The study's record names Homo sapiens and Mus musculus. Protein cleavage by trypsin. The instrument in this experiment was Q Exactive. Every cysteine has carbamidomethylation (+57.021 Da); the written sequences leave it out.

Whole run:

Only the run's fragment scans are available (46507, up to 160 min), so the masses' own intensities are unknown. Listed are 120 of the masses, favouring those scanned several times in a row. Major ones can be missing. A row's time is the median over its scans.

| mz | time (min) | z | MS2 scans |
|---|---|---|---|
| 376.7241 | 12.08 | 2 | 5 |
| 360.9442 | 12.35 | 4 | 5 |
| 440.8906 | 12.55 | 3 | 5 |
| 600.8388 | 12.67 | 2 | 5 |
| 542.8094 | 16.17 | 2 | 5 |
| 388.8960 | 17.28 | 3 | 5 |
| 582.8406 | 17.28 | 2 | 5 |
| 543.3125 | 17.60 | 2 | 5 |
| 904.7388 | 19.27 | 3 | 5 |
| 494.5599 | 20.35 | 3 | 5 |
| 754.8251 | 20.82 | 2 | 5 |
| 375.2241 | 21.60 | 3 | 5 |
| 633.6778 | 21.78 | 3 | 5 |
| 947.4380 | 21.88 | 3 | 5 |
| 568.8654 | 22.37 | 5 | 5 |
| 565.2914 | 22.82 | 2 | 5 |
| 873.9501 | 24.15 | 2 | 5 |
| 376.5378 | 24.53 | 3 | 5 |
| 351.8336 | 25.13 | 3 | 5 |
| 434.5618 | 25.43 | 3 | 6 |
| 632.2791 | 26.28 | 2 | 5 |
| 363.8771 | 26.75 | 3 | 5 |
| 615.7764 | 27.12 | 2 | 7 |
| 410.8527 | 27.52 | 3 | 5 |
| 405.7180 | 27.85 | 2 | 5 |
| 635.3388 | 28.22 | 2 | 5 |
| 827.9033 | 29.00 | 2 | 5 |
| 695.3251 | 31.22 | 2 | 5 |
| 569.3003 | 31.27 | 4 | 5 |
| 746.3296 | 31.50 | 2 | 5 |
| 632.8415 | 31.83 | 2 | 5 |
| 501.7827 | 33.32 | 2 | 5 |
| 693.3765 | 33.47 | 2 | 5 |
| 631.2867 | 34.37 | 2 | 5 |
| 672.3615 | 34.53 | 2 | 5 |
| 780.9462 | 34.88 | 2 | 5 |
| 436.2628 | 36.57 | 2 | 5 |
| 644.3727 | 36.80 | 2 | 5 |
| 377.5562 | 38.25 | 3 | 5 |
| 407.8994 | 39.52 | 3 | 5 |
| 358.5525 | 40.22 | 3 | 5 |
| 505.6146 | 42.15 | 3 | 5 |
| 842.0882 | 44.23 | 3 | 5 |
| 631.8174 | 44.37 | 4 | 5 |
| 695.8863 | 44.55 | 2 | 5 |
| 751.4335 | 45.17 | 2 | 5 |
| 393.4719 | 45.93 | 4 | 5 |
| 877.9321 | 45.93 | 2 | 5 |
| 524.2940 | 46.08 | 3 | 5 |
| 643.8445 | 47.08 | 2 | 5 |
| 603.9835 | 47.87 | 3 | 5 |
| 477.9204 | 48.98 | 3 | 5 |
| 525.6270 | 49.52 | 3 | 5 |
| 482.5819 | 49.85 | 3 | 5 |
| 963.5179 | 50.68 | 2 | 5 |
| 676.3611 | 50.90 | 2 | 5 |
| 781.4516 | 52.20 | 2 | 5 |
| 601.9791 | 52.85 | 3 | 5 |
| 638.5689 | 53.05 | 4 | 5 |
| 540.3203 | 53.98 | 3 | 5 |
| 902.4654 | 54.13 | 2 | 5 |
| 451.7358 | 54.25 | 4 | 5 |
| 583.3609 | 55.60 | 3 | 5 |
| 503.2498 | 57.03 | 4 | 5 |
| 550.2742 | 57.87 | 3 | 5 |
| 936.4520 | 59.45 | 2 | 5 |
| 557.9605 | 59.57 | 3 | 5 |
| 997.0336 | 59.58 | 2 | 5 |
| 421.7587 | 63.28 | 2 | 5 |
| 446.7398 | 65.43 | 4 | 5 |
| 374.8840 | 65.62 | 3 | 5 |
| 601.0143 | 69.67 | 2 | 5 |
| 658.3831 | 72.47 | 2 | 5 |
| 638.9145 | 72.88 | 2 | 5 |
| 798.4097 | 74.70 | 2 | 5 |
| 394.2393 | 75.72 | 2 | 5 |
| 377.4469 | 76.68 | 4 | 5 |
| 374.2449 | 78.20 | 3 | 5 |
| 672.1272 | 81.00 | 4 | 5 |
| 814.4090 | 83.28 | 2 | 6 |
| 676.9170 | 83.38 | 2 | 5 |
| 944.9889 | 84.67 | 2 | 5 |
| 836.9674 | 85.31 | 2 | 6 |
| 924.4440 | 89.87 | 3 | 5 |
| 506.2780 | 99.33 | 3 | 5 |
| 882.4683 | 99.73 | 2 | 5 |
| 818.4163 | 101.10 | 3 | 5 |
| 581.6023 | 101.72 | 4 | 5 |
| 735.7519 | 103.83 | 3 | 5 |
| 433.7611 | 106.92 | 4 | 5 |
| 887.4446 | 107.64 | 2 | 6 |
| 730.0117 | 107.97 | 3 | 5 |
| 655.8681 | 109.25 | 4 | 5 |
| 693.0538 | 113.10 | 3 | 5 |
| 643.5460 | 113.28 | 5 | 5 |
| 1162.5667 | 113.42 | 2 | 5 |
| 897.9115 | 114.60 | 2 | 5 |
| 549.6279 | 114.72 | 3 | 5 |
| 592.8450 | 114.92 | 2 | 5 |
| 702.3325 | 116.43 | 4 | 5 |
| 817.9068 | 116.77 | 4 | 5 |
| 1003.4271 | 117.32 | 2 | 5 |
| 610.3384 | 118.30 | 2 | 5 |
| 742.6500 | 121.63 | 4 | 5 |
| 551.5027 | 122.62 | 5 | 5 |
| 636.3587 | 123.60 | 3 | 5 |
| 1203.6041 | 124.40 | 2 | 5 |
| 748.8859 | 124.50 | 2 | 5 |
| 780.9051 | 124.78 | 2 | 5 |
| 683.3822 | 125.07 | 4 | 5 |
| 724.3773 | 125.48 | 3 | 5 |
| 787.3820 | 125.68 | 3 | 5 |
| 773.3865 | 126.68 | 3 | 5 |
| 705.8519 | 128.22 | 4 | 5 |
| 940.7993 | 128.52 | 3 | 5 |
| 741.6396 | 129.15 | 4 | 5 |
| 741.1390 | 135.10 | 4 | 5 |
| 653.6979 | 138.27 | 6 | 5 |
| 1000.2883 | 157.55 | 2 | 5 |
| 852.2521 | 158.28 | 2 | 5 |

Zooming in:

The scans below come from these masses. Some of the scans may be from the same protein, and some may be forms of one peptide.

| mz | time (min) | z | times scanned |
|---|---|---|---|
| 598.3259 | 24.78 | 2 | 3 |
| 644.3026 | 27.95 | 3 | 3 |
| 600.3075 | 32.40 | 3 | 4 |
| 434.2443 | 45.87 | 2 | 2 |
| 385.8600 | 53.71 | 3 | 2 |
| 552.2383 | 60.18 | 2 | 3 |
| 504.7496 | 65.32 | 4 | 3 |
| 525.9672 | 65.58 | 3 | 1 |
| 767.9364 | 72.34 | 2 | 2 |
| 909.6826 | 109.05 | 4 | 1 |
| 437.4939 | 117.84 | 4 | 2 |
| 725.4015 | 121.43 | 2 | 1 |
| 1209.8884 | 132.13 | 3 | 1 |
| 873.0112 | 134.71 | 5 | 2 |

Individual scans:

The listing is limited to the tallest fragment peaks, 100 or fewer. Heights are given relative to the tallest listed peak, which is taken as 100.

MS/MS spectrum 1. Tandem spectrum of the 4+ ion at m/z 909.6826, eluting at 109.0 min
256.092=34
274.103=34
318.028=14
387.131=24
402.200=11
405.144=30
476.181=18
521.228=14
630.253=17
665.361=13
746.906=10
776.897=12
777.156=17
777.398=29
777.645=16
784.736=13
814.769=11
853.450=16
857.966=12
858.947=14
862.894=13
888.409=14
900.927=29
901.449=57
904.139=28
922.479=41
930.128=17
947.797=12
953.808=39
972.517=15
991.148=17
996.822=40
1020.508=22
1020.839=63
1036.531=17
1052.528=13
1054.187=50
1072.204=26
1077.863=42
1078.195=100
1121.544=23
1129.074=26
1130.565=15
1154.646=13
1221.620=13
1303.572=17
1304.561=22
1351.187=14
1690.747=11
Hits:
* [Acetyl]-SGSMATAEASGSDGKGQEVETSVTYYRLEEVAKR [very likely]
Peak annotations: 857.97: y14++; 922.48: y15++; 1036.53: y17++; 1129.07: y19++; 1351.19: y24++; 930.13: y25+++; 953.81: y26+++; 996.82: y27+++; 1020.51: y28+++; 1054.19: y29+++; 1077.86: y30+++; 1121.54: y31+++; 274.10: b3; 405.14: b4; 476.18: b5; 256.09: b3-H2O; 387.13: b4-H2O; 630.25: b7-H2O; 1020.84: y28+++ isotope; 1078.20: y30+++ isotope

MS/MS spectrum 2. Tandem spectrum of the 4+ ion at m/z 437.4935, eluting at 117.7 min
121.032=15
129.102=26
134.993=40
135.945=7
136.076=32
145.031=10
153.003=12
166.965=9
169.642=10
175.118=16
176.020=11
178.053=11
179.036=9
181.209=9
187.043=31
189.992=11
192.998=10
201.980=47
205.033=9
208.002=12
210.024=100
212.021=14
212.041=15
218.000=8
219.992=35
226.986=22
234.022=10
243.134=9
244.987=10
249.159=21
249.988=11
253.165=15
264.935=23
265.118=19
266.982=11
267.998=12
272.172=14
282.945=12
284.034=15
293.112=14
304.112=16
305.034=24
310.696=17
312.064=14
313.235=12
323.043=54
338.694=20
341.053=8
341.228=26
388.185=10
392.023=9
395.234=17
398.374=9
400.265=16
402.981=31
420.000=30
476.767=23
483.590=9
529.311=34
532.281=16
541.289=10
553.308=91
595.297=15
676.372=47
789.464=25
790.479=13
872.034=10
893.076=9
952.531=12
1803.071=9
Hits:
* LRAPDLEYLFEKPR [near certain]
Peak annotations: 175.12: y1; 272.17: y2; 400.27: y3; 529.31: y4; 676.37: y5; 338.69: y5++; 789.46: y6; 395.23: y6++; 952.53: y7; 476.77: y7++; 541.29: y8++; 341.23: b3; 553.31: b5; 532.28: y8-H2O++; 253.17: b2-NH3; 313.24: a3; 136.08: imm. Y

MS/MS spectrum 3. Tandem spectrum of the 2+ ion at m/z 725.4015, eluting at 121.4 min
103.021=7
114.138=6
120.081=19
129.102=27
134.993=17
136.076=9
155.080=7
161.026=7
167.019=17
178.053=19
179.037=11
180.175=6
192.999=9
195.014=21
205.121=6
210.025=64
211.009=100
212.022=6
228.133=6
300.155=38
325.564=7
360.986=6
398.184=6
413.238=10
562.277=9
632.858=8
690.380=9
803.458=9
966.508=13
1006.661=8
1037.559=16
Hits:
* ADLIAYLKKATNE [near certain]
Peak annotations: 562.28: y5; 690.38: y6; 803.46: y7; 966.51: y8; 1037.56: y9; 300.16: b3; 413.24: b4; 136.08: imm. Y

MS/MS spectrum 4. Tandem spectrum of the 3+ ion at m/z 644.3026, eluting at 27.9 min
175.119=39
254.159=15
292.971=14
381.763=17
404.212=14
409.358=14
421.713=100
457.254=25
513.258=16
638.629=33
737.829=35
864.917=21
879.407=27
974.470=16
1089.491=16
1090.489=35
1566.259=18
Hits:
* ATQRPPYCDGTHRSER [very likely]
Peak annotations: 175.12: y1; 421.71: y7++; 737.83: y12++; 457.25: b4; 974.47: b8; 1089.49: b9; 638.63: prec-NH3+++

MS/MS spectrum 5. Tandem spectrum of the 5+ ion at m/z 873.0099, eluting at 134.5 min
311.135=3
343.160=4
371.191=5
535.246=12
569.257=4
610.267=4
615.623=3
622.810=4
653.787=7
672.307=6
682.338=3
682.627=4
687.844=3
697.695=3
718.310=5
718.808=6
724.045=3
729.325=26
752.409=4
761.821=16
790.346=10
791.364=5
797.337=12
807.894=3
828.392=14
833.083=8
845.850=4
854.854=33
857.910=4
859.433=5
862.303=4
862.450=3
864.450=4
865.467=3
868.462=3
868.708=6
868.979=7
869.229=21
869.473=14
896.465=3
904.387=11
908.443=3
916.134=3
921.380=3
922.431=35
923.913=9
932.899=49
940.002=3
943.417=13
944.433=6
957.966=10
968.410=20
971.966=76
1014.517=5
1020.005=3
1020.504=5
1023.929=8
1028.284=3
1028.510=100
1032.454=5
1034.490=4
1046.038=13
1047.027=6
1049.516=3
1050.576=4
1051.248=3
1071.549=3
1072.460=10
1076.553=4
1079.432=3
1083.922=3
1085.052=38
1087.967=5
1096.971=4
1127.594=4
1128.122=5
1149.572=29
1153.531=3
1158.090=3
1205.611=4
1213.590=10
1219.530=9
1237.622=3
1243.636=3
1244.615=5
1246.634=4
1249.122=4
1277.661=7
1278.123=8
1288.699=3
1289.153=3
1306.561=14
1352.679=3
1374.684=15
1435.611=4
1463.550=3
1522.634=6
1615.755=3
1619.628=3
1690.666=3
Hits:
* VYDVTRFLNEHPGGEEVLLEQAGVDASESFEDVGHSSDAR [near certain]
Peak annotations: 535.25: y5; 672.31: y6; 729.33: y7; 828.39: y8; 943.42: y9; 1072.46: y10; 1219.53: y11; 610.27: y11++; 1306.56: y12; 653.79: y12++; 1435.61: y13; 718.31: y13++; 1522.63: y14; 761.82: y14++; 797.34: y15++; 854.85: y16++; 904.39: y17++; 932.90: y18++; 968.41: y19++; 1032.45: y20++; 1096.97: y21++; 1237.62: b10; 1374.68: b11; 687.84: b11++; 857.91: b15++; 922.43: b16++; 971.97: b17++; 1028.51: b18++; 1085.05: b19++; 1149.57: b20++; 1213.59: b21++; 1249.12: b22++; 833.08: b22+++; 845.85: y16-H2O++; 1023.93: y20-NH3++; 1087.97: y21-H2O++; 1020.01: b18-NH3++; 343.16: internal-AGVD; 371.19: internal-LEQ; 569.26: internal-PGGEEV; 718.81: y13++ isotope; 1020.50: b18-NH3++ isotope

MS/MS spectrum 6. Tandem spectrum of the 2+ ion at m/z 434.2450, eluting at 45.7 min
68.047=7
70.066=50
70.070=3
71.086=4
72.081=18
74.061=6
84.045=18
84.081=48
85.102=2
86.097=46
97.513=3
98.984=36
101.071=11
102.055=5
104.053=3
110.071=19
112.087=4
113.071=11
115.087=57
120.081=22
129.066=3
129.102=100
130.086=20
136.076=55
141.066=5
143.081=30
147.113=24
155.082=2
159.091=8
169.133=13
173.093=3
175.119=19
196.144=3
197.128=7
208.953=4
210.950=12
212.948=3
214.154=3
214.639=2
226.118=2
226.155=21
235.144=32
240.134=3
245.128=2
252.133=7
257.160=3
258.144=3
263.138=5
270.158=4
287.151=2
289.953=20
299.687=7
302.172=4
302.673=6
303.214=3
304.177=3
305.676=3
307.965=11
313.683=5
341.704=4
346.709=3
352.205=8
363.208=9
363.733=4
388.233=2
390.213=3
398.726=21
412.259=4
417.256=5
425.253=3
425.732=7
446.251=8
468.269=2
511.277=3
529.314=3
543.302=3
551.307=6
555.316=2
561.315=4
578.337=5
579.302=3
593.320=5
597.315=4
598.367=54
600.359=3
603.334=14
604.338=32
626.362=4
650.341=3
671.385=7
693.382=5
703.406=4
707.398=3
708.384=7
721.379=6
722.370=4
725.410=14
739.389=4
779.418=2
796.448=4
Hits:
* AAFRFQK [near certain]
Peak annotations: 147.11: y1; 578.34: y4; 725.41: y5; 363.21: y5++; 796.45: y6; 398.73: y6++; 143.08: b2; 446.25: b4; 593.32: b5; 721.38: b6; 129.10: y1-H2O; 130.09: y1-NH3; 257.16: y2-H2O; 258.14: y2-NH3; 561.32: y4-NH3; 708.38: y5-NH3; 779.42: y6-NH3; 390.21: y6-NH3++; 115.09: a2; 693.38: a6; 425.73: prec-NH3++; 579.30: internal-FRFQ; 84.05: imm. Q-NH3; 84.08: imm. K-NH3; 101.07: imm. Q; 112.09: imm. R-NH3; 120.08: imm. F

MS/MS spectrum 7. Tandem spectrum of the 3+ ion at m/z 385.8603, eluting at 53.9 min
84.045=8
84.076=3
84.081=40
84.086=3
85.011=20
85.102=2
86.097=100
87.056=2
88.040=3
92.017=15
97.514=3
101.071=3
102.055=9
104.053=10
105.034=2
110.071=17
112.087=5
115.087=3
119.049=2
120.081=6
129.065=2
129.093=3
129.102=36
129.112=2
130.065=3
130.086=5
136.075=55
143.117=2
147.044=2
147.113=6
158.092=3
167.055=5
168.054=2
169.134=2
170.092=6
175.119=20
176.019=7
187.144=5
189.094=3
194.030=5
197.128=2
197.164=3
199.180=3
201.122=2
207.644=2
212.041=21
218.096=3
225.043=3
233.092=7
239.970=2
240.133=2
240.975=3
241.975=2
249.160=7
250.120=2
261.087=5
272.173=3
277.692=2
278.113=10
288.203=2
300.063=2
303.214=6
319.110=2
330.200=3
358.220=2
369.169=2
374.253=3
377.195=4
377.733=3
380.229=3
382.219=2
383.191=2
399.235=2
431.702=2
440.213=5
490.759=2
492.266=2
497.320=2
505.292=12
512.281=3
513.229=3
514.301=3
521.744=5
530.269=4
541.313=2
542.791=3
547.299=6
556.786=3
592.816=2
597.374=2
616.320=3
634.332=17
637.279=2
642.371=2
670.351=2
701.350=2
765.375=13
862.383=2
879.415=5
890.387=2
Hits:
* IYNMEMARK [near certain]
Peak annotations: 147.11: y1; 303.21: y2; 374.25: y3; 505.29: y4; 634.33: y5; 765.38: y6; 383.19: y6++; 879.42: y7; 440.21: y7++; 521.74: y8++; 129.10: y1-H2O; 130.09: y1-NH3; 616.32: y5-H2O; 431.70: y7-NH3++; 513.23: y8-NH3++; 249.16: a2; 84.05: imm. E-H2O; 84.08: imm. K-NH3; 86.10: imm. L/I; 87.06: imm. N; 102.06: imm. E; 104.05: imm. M; 112.09: imm. R-NH3; 136.08: imm. Y

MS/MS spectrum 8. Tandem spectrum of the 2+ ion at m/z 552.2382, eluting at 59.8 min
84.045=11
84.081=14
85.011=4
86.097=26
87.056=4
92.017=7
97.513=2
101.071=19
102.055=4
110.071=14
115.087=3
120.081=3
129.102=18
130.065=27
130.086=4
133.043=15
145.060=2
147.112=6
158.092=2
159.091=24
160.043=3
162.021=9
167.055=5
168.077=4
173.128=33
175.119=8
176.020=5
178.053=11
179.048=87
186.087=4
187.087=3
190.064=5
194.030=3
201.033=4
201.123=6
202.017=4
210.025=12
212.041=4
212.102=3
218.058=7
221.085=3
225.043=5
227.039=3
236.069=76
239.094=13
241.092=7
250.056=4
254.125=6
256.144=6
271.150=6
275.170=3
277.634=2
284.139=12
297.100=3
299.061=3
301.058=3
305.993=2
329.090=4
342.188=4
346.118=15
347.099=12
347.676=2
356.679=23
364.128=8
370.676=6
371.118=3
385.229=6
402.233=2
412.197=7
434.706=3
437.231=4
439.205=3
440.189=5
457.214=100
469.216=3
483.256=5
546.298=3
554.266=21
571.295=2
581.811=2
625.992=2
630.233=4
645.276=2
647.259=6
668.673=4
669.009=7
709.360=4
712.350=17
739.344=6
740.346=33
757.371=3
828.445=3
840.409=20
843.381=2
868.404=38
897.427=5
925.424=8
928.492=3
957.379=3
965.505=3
Hits:
* NRADPWQGC [near certain]
Peak annotations: 179.05: y1; 236.07: y2; 364.13: y3; 647.26: y5; 271.15: b2; 342.19: b3; 457.21: b4; 554.27: b5; 277.63: b5++; 740.35: b6; 370.68: b6++; 868.40: b7; 434.71: b7++; 925.42: b8; 218.06: y2-H2O; 346.12: y3-H2O; 347.10: y3-NH3; 630.23: y5-NH3; 254.13: b2-NH3; 439.21: b4-H2O; 440.19: b4-NH3; 87.06: a1; 712.35: a6; 840.41: a7; 897.43: a8; 158.09: internal-QG-CO; 186.09: internal-QG; 256.14: internal-PW-CO; 284.14: internal-PW; 412.20: internal-PWQ; 469.22: internal-PWQG; 84.05: imm. Q-NH3; 101.07: imm. Q; 133.04: imm. C(cam); 159.09: imm. W

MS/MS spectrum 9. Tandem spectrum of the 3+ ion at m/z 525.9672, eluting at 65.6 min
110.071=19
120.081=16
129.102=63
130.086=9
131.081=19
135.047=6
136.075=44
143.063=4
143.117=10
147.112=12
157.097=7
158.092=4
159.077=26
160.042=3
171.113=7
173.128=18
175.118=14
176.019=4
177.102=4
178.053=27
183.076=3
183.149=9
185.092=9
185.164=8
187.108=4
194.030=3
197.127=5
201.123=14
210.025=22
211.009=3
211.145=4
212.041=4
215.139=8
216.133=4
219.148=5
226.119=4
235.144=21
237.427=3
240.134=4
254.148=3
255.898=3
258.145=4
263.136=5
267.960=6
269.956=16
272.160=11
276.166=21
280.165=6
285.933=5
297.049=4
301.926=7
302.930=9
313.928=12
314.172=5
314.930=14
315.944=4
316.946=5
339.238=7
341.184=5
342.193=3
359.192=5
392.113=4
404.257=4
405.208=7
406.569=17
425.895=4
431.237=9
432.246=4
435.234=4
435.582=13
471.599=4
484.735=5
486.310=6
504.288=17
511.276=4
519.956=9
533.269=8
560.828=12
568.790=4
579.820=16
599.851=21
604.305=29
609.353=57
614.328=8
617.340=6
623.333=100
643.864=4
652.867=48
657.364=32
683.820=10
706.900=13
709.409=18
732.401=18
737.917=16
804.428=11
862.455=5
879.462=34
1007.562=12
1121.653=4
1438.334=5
Hits:
* TGLSPLKFKAQETR [near certain]
Peak annotations: 175.12: y1; 276.17: y2; 405.21: y3; 533.27: y4; 604.31: y5; 732.40: y6; 879.46: y7; 1007.56: y8; 504.29: y8++; 560.83: y9++; 609.35: y10++; 652.87: y11++; 435.58: y11+++; 709.41: y12++; 737.92: y13++; 159.08: b2; 272.16: b3; 359.19: b4; 158.09: y1-NH3; 431.24: y7-H2O++; 643.86: y11-H2O++; 254.15: b3-H2O; 341.18: b4-H2O; 131.08: a2; 519.96: prec-H2O+++; 240.13: internal-GLS-H2O; 258.15: internal-GLS; 339.24: internal-PLK; 486.31: internal-PLKF; 120.08: imm. F

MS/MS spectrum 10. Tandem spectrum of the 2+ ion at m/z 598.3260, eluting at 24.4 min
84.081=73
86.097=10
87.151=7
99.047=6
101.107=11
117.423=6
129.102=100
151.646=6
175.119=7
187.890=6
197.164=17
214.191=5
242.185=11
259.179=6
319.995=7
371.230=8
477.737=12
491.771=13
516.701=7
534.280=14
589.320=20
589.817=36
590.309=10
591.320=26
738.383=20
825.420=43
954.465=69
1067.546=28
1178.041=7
Hits:
* KIESFGSKSGR [near certain]
Peak annotations: 175.12: y1; 591.32: y6; 738.38: y7; 825.42: y8; 954.47: y9; 477.74: y9++; 1067.55: y10; 534.28: y10++; 242.19: b2; 371.23: b3; 101.11: a1; 214.19: a2; 589.32: prec-H2O++; 589.82: prec-NH3++; 84.08: imm. K-NH3; 86.10: imm. L/I

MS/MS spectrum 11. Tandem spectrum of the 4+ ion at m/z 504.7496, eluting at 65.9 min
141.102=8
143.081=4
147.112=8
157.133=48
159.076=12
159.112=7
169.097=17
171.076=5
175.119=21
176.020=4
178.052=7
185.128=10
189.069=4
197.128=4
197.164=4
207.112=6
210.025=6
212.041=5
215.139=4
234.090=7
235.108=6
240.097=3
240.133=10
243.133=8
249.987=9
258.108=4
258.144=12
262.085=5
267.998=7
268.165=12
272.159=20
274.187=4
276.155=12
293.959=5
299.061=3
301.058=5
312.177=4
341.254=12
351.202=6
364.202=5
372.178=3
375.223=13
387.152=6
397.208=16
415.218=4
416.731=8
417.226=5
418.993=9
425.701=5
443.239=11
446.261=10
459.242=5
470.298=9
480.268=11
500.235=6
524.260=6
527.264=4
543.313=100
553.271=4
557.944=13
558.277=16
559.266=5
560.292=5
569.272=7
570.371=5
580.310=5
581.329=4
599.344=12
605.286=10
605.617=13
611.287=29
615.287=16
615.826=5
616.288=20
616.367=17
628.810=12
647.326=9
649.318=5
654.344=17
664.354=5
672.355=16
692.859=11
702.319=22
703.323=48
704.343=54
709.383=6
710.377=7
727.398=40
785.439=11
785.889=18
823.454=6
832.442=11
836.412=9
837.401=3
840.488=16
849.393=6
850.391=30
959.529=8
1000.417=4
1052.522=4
Hits:
* ALCTGEKGFGYKGSTFHR [near certain]
Peak annotations: 175.12: y1; 312.18: y2; 459.24: y3; 560.29: y4; 647.33: y5; 704.34: y6; 832.44: y7; 1052.52: y9; 628.81: y11++; 692.86: y12++; 785.89: y14++; 524.26: y14+++; 836.41: y15++; 557.94: y15+++; 611.29: y16+++; 185.13: b2; 157.13: a2; 558.28: y15+++ isotope
Looks chimeric with: KVIEEQLEPAVEK, 3+, precursor 504.62. Ions: 147.11: y1; 276.16: y2; 341.25: b3; 375.22: y3; 446.26: y4; 470.30: b4; 543.31: y5; 672.36: y6; 727.40: b6; 785.44: y7

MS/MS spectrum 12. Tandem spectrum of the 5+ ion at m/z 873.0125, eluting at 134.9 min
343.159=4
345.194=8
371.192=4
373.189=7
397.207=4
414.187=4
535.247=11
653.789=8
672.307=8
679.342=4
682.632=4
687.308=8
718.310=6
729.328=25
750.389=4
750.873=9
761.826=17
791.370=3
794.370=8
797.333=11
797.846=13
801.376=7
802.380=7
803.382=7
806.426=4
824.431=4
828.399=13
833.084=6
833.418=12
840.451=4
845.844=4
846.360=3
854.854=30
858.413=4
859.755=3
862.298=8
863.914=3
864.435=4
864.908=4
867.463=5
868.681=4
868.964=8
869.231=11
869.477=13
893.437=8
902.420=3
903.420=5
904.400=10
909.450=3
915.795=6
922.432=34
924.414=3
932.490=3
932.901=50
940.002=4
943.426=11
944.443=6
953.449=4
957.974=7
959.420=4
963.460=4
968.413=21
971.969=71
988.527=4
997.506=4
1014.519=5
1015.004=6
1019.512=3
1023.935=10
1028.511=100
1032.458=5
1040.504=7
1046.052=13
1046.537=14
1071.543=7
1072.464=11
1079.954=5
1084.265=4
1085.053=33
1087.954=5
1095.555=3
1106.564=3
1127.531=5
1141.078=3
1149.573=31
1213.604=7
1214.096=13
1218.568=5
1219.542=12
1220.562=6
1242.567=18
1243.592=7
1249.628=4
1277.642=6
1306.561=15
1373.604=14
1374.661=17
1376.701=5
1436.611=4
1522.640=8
The same precursor as scan 5 and at about the same time. Recurring here: scan 5's y14, y14++, y15++, y16++, y17++, y18++, y19++ and y20++.
Hits:
* VYDVTRFLNEHPGGEEVLLEQAGVDASESFEDVGHSSDAR [near certain]
Peak annotations: 535.25: y5; 672.31: y6; 729.33: y7; 828.40: y8; 943.43: y9; 1072.46: y10; 1219.54: y11; 1306.56: y12; 653.79: y12++; 718.31: y13++; 1522.64: y14; 761.83: y14++; 797.33: y15++; 854.85: y16++; 904.40: y17++; 932.90: y18++; 968.41: y19++; 1032.46: y20++; 1374.66: b11; 922.43: b16++; 971.97: b17++; 1028.51: b18++; 1085.05: b19++; 1149.57: b20++; 1213.60: b21++; 833.08: b22+++; 1277.64: b23++; 845.84: y16-H2O++; 959.42: y19-H2O++; 1023.94: y20-NH3++; 1087.95: y21-H2O++; 864.44: b7-NH3; 679.34: b11-NH3++; 963.46: b17-NH3++; 1019.51: b18-H2O++; 1141.08: b20-NH3++; 343.16: internal-AGVD; 371.19: internal-LEQ; 833.42: b22+++ isotope; 1214.10: b21++ isotope

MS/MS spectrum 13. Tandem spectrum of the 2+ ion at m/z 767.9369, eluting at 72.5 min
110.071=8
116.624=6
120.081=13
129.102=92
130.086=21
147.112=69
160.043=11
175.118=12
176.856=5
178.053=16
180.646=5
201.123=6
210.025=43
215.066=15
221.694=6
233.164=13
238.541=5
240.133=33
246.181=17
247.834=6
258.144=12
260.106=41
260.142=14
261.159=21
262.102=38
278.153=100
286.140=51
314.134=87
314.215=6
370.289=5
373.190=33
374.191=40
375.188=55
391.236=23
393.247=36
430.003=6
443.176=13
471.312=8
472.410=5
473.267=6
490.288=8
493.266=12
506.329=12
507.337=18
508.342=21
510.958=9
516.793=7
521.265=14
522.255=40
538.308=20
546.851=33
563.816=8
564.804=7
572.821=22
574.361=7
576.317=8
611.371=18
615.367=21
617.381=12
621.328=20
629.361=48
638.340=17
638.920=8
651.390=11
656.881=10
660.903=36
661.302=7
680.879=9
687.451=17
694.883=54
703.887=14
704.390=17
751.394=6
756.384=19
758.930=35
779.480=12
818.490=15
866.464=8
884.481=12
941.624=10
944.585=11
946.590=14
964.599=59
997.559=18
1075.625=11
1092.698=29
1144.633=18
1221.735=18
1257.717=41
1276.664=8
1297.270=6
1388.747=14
Hits:
* [Acetyl]-GDVEKGKKIFIMK [near certain]
Peak annotations: 147.11: y1; 278.15: y2; 391.24: y3; 538.31: y4; 651.39: y5; 779.48: y6; 964.60: y8; 1092.70: y9; 546.85: y9++; 1221.74: y10; 611.37: y10++; 660.90: y11++; 215.07: b2; 314.13: b3; 443.18: b4; 756.38: b7; 884.48: b8; 997.56: b9; 1144.63: b10; 572.82: b10++; 1257.72: b11; 629.36: b11++; 1388.75: b12; 694.88: b12++; 129.10: y1-H2O; 130.09: y1-NH3; 260.14: y2-H2O; 866.46: b8-H2O; 563.82: b10-H2O++; 286.14: a3; 758.93: prec-H2O++; 233.16: internal-IF-CO; 240.13: internal-EK-H2O; 258.14: internal-EK; 261.16: internal-IF; 120.08: imm. F

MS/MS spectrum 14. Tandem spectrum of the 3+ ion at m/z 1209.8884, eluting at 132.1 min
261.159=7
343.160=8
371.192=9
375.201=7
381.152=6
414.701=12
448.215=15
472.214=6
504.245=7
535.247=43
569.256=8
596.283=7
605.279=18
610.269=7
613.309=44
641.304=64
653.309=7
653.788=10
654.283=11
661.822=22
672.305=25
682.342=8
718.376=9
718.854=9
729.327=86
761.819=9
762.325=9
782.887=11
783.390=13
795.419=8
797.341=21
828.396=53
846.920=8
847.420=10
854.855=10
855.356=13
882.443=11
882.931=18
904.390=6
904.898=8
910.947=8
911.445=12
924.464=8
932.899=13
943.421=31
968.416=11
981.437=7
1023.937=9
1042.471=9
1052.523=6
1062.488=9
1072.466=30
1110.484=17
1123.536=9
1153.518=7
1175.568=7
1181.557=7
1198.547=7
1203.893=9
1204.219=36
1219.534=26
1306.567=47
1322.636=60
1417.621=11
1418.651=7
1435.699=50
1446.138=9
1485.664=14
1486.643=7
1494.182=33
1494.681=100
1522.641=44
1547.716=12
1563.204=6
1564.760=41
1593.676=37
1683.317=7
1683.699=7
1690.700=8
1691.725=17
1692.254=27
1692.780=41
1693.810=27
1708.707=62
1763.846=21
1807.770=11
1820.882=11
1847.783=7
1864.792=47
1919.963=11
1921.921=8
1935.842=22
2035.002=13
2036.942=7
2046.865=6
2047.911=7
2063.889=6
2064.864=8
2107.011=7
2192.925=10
Against scan 5, the neutral mass is about 733.37 Da lighter. Recurring here: that scan's y12++, y14, y14++, y15++, y16++, y17++, y18++ and y19++. Shifted by that mass, divided by the ion's charge: scan 5's b10 to 504.25 (b4 here), b11 to 641.30 (b5 here), b17++ to 605.28 (b11++ here), b18++ to 661.82 (b12++ here), b20++ to 782.89 (b14++ here).
Hits:
* FLNEHPGGEEVLLEQAGVDASESFEDVGHSSDAR [near certain]
Peak annotations: 448.22: y4; 535.25: y5; 672.31: y6; 729.33: y7; 828.40: y8; 414.70: y8++; 943.42: y9; 472.21: y9++; 1072.47: y10; 1219.53: y11; 610.27: y11++; 1306.57: y12; 653.79: y12++; 1522.64: y14; 761.82: y14++; 1593.68: y15; 797.34: y15++; 1708.71: y16; 854.86: y16++; 1807.77: y17; 904.39: y17++; 1864.79: y18; 932.90: y18++; 1935.84: y19; 968.42: y19++; 2063.89: y20; 2192.93: y21; 1153.52: y22++; 1494.18: y29++; 261.16: b2; 375.20: b3; 504.25: b4; 641.30: b5; 981.44: b9; 1110.48: b10; 605.28: b11++; 1322.64: b12; 661.82: b12++; 1564.76: b14; 782.89: b14++; 846.92: b15++; 1763.85: b16; 1820.88: b17; 910.95: b17++; 1919.96: b18; 1690.70: y16-H2O; 2046.87: y20-NH3; 1023.94: y20-NH3++; 1485.66: y29-NH3++; 653.31: b12-NH3++; 613.31: a5; 1203.89: prec-H2O+++; 1204.22: prec-NH3+++; 343.16: internal-AGVD; 371.19: internal-LEQ; 381.15: internal-NEH; 569.26: internal-PGGEEV; 762.33: y14++ isotope; 783.39: b14++ isotope; 847.42: b15++ isotope; 855.36: y16++ isotope; 904.90: y17++ isotope; 911.45: b17++ isotope; 1494.68: y29++ isotope

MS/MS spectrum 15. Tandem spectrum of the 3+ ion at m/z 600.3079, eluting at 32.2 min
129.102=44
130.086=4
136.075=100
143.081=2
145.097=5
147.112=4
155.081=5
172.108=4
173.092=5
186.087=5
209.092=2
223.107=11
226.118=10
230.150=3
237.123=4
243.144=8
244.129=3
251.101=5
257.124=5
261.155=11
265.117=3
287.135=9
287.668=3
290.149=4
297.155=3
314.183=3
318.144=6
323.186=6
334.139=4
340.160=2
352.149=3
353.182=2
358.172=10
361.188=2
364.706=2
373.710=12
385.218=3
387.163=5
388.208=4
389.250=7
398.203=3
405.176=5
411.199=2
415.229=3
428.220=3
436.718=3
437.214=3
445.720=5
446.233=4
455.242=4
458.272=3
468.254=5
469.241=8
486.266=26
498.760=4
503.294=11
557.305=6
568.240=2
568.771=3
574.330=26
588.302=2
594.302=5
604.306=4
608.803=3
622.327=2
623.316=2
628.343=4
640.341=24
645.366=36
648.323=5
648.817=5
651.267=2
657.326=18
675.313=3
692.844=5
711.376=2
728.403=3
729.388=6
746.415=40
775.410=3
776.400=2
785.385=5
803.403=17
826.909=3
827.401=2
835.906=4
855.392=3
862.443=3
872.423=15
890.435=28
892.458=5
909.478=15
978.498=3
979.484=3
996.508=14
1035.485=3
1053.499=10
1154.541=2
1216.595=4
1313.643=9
Hits:
* KTGQAPGYSYTAANKNK [near certain]
Peak annotations: 147.11: y1; 261.16: y2; 389.25: y3; 503.29: y4; 574.33: y5; 287.67: y5++; 645.37: y6; 323.19: y6++; 746.42: y7; 373.71: y7++; 909.48: y8; 455.24: y8++; 996.51: y9; 498.76: y9++; 1216.60: y11; 608.80: y11++; 1313.64: y12; 657.33: y12++; 692.84: y13++; 785.39: y15++; 835.91: y16++; 230.15: b2; 415.23: b4; 486.27: b5; 640.34: b7; 803.40: b8; 890.44: b9; 445.72: b9++; 1053.50: b10; 1154.54: b11; 648.82: b13++; 826.91: b16++; 129.10: y1-H2O; 130.09: y1-NH3; 243.14: y2-H2O; 244.13: y2-NH3; 557.31: y5-NH3; 628.34: y6-NH3; 728.40: y7-H2O; 729.39: y7-NH3; 364.71: y7-H2O++; 892.46: y8-NH3; 446.23: y8-H2O++; 978.50: y9-H2O; 979.48: y9-NH3; 648.32: y12-H2O++; 827.40: y16-NH3++; 398.20: b4-NH3; 468.25: b5-H2O; 469.24: b5-NH3; 622.33: b7-H2O; 623.32: b7-NH3; 872.42: b9-H2O; 436.72: b9-H2O++; 1035.49: b10-H2O; 568.77: b11-H2O++; 458.27: a5; 775.41: a8; 862.44: a9; 594.30: prec-H2O+++; 143.08: internal-AA; 145.10: internal-TA-CO; 155.08: internal-PG; 173.09: internal-TA; 186.09: internal-GQ; 223.11: internal-YS-CO; 226.12: internal-APG; 237.12: internal-YT-CO; 251.10: internal-YS; 257.12: internal-GQA; 265.12: internal-YT; 287.14: internal-TGQ; 297.16: internal-QAP; 314.18: internal-ANK; 318.14: internal-PGY; 334.14: internal-SYT-H2O; 352.15: internal-SYT; 358.17: internal-TGQA; 385.22: internal-AANK; 405.18: internal-PGYS; 568.24: internal-PGYSY; 136.08: imm. Y

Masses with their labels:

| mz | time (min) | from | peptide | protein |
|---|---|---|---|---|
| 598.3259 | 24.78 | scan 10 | KIESFGSKSGR | PPIF |
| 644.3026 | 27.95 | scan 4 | ATQRPPYCDGTHRSER | CISD3 |
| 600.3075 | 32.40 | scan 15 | KTGQAPGYSYTAANKNK | CYCS |
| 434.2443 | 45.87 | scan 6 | AAFRFQK | MRPL44 |
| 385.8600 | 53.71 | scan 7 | IYNMEMARK | MRPS21 |
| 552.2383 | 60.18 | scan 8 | NRADPWQGC | MRPS21 |
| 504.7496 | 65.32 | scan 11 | ALCTGEKGFGYKGSTFHR | PPIF |
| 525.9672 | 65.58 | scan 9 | TGLSPLKFKAQETR | CISD3 |
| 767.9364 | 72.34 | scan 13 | [Acetyl]-GDVEKGKKIFIMK | CYCS |
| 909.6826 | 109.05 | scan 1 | [Acetyl]-SGSMATAEASGSDGKGQEVETSVTYYRLEEVAKR | CYB5B |
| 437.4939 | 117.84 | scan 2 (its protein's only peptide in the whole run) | LRAPDLEYLFEKPR | SDHAF2 (rests on one peptide) |
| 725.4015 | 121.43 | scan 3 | ADLIAYLKKATNE | CYCS |
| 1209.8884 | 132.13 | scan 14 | FLNEHPGGEEVLLEQAGVDASESFEDVGHSSDAR | CYB5B |
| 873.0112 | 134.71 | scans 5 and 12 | VYDVTRFLNEHPGGEEVLLEQAGVDASESFEDVGHSSDAR | CYB5B |

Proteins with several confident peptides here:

- Scans 1, 5, 12 and 14: 3 peptides of Cytochrome b5 type B (CYB5B, O43169). These scans cover residues 2-35 and 49-88 of its 150 residues.
- Scans 3, 13 and 15: 3 peptides of Cytochrome c (CYCS, P99999). These scans cover residues 2-14, 40-56 and 93-105 of its 105 residues.
- Scans 4 and 9: 2 peptides of CDGSH iron-sulfur domain-containing protein 3, mitochondrial (CISD3, P0C7P0). These scans cover residues 80-93 and 102-117 of its 127 residues.
- Scans 7 and 8: 2 peptides of Small ribosomal subunit protein bS21m (MRPS21, P82921). These scans cover residues 63-71 and 79-87 of its 87 residues.
- Scans 10 and 11: 2 peptides of Peptidyl-prolyl cis-trans isomerase F, mitochondrial (PPIF, P30405). These scans cover residues 80-97 and 183-193 of its 207 residues.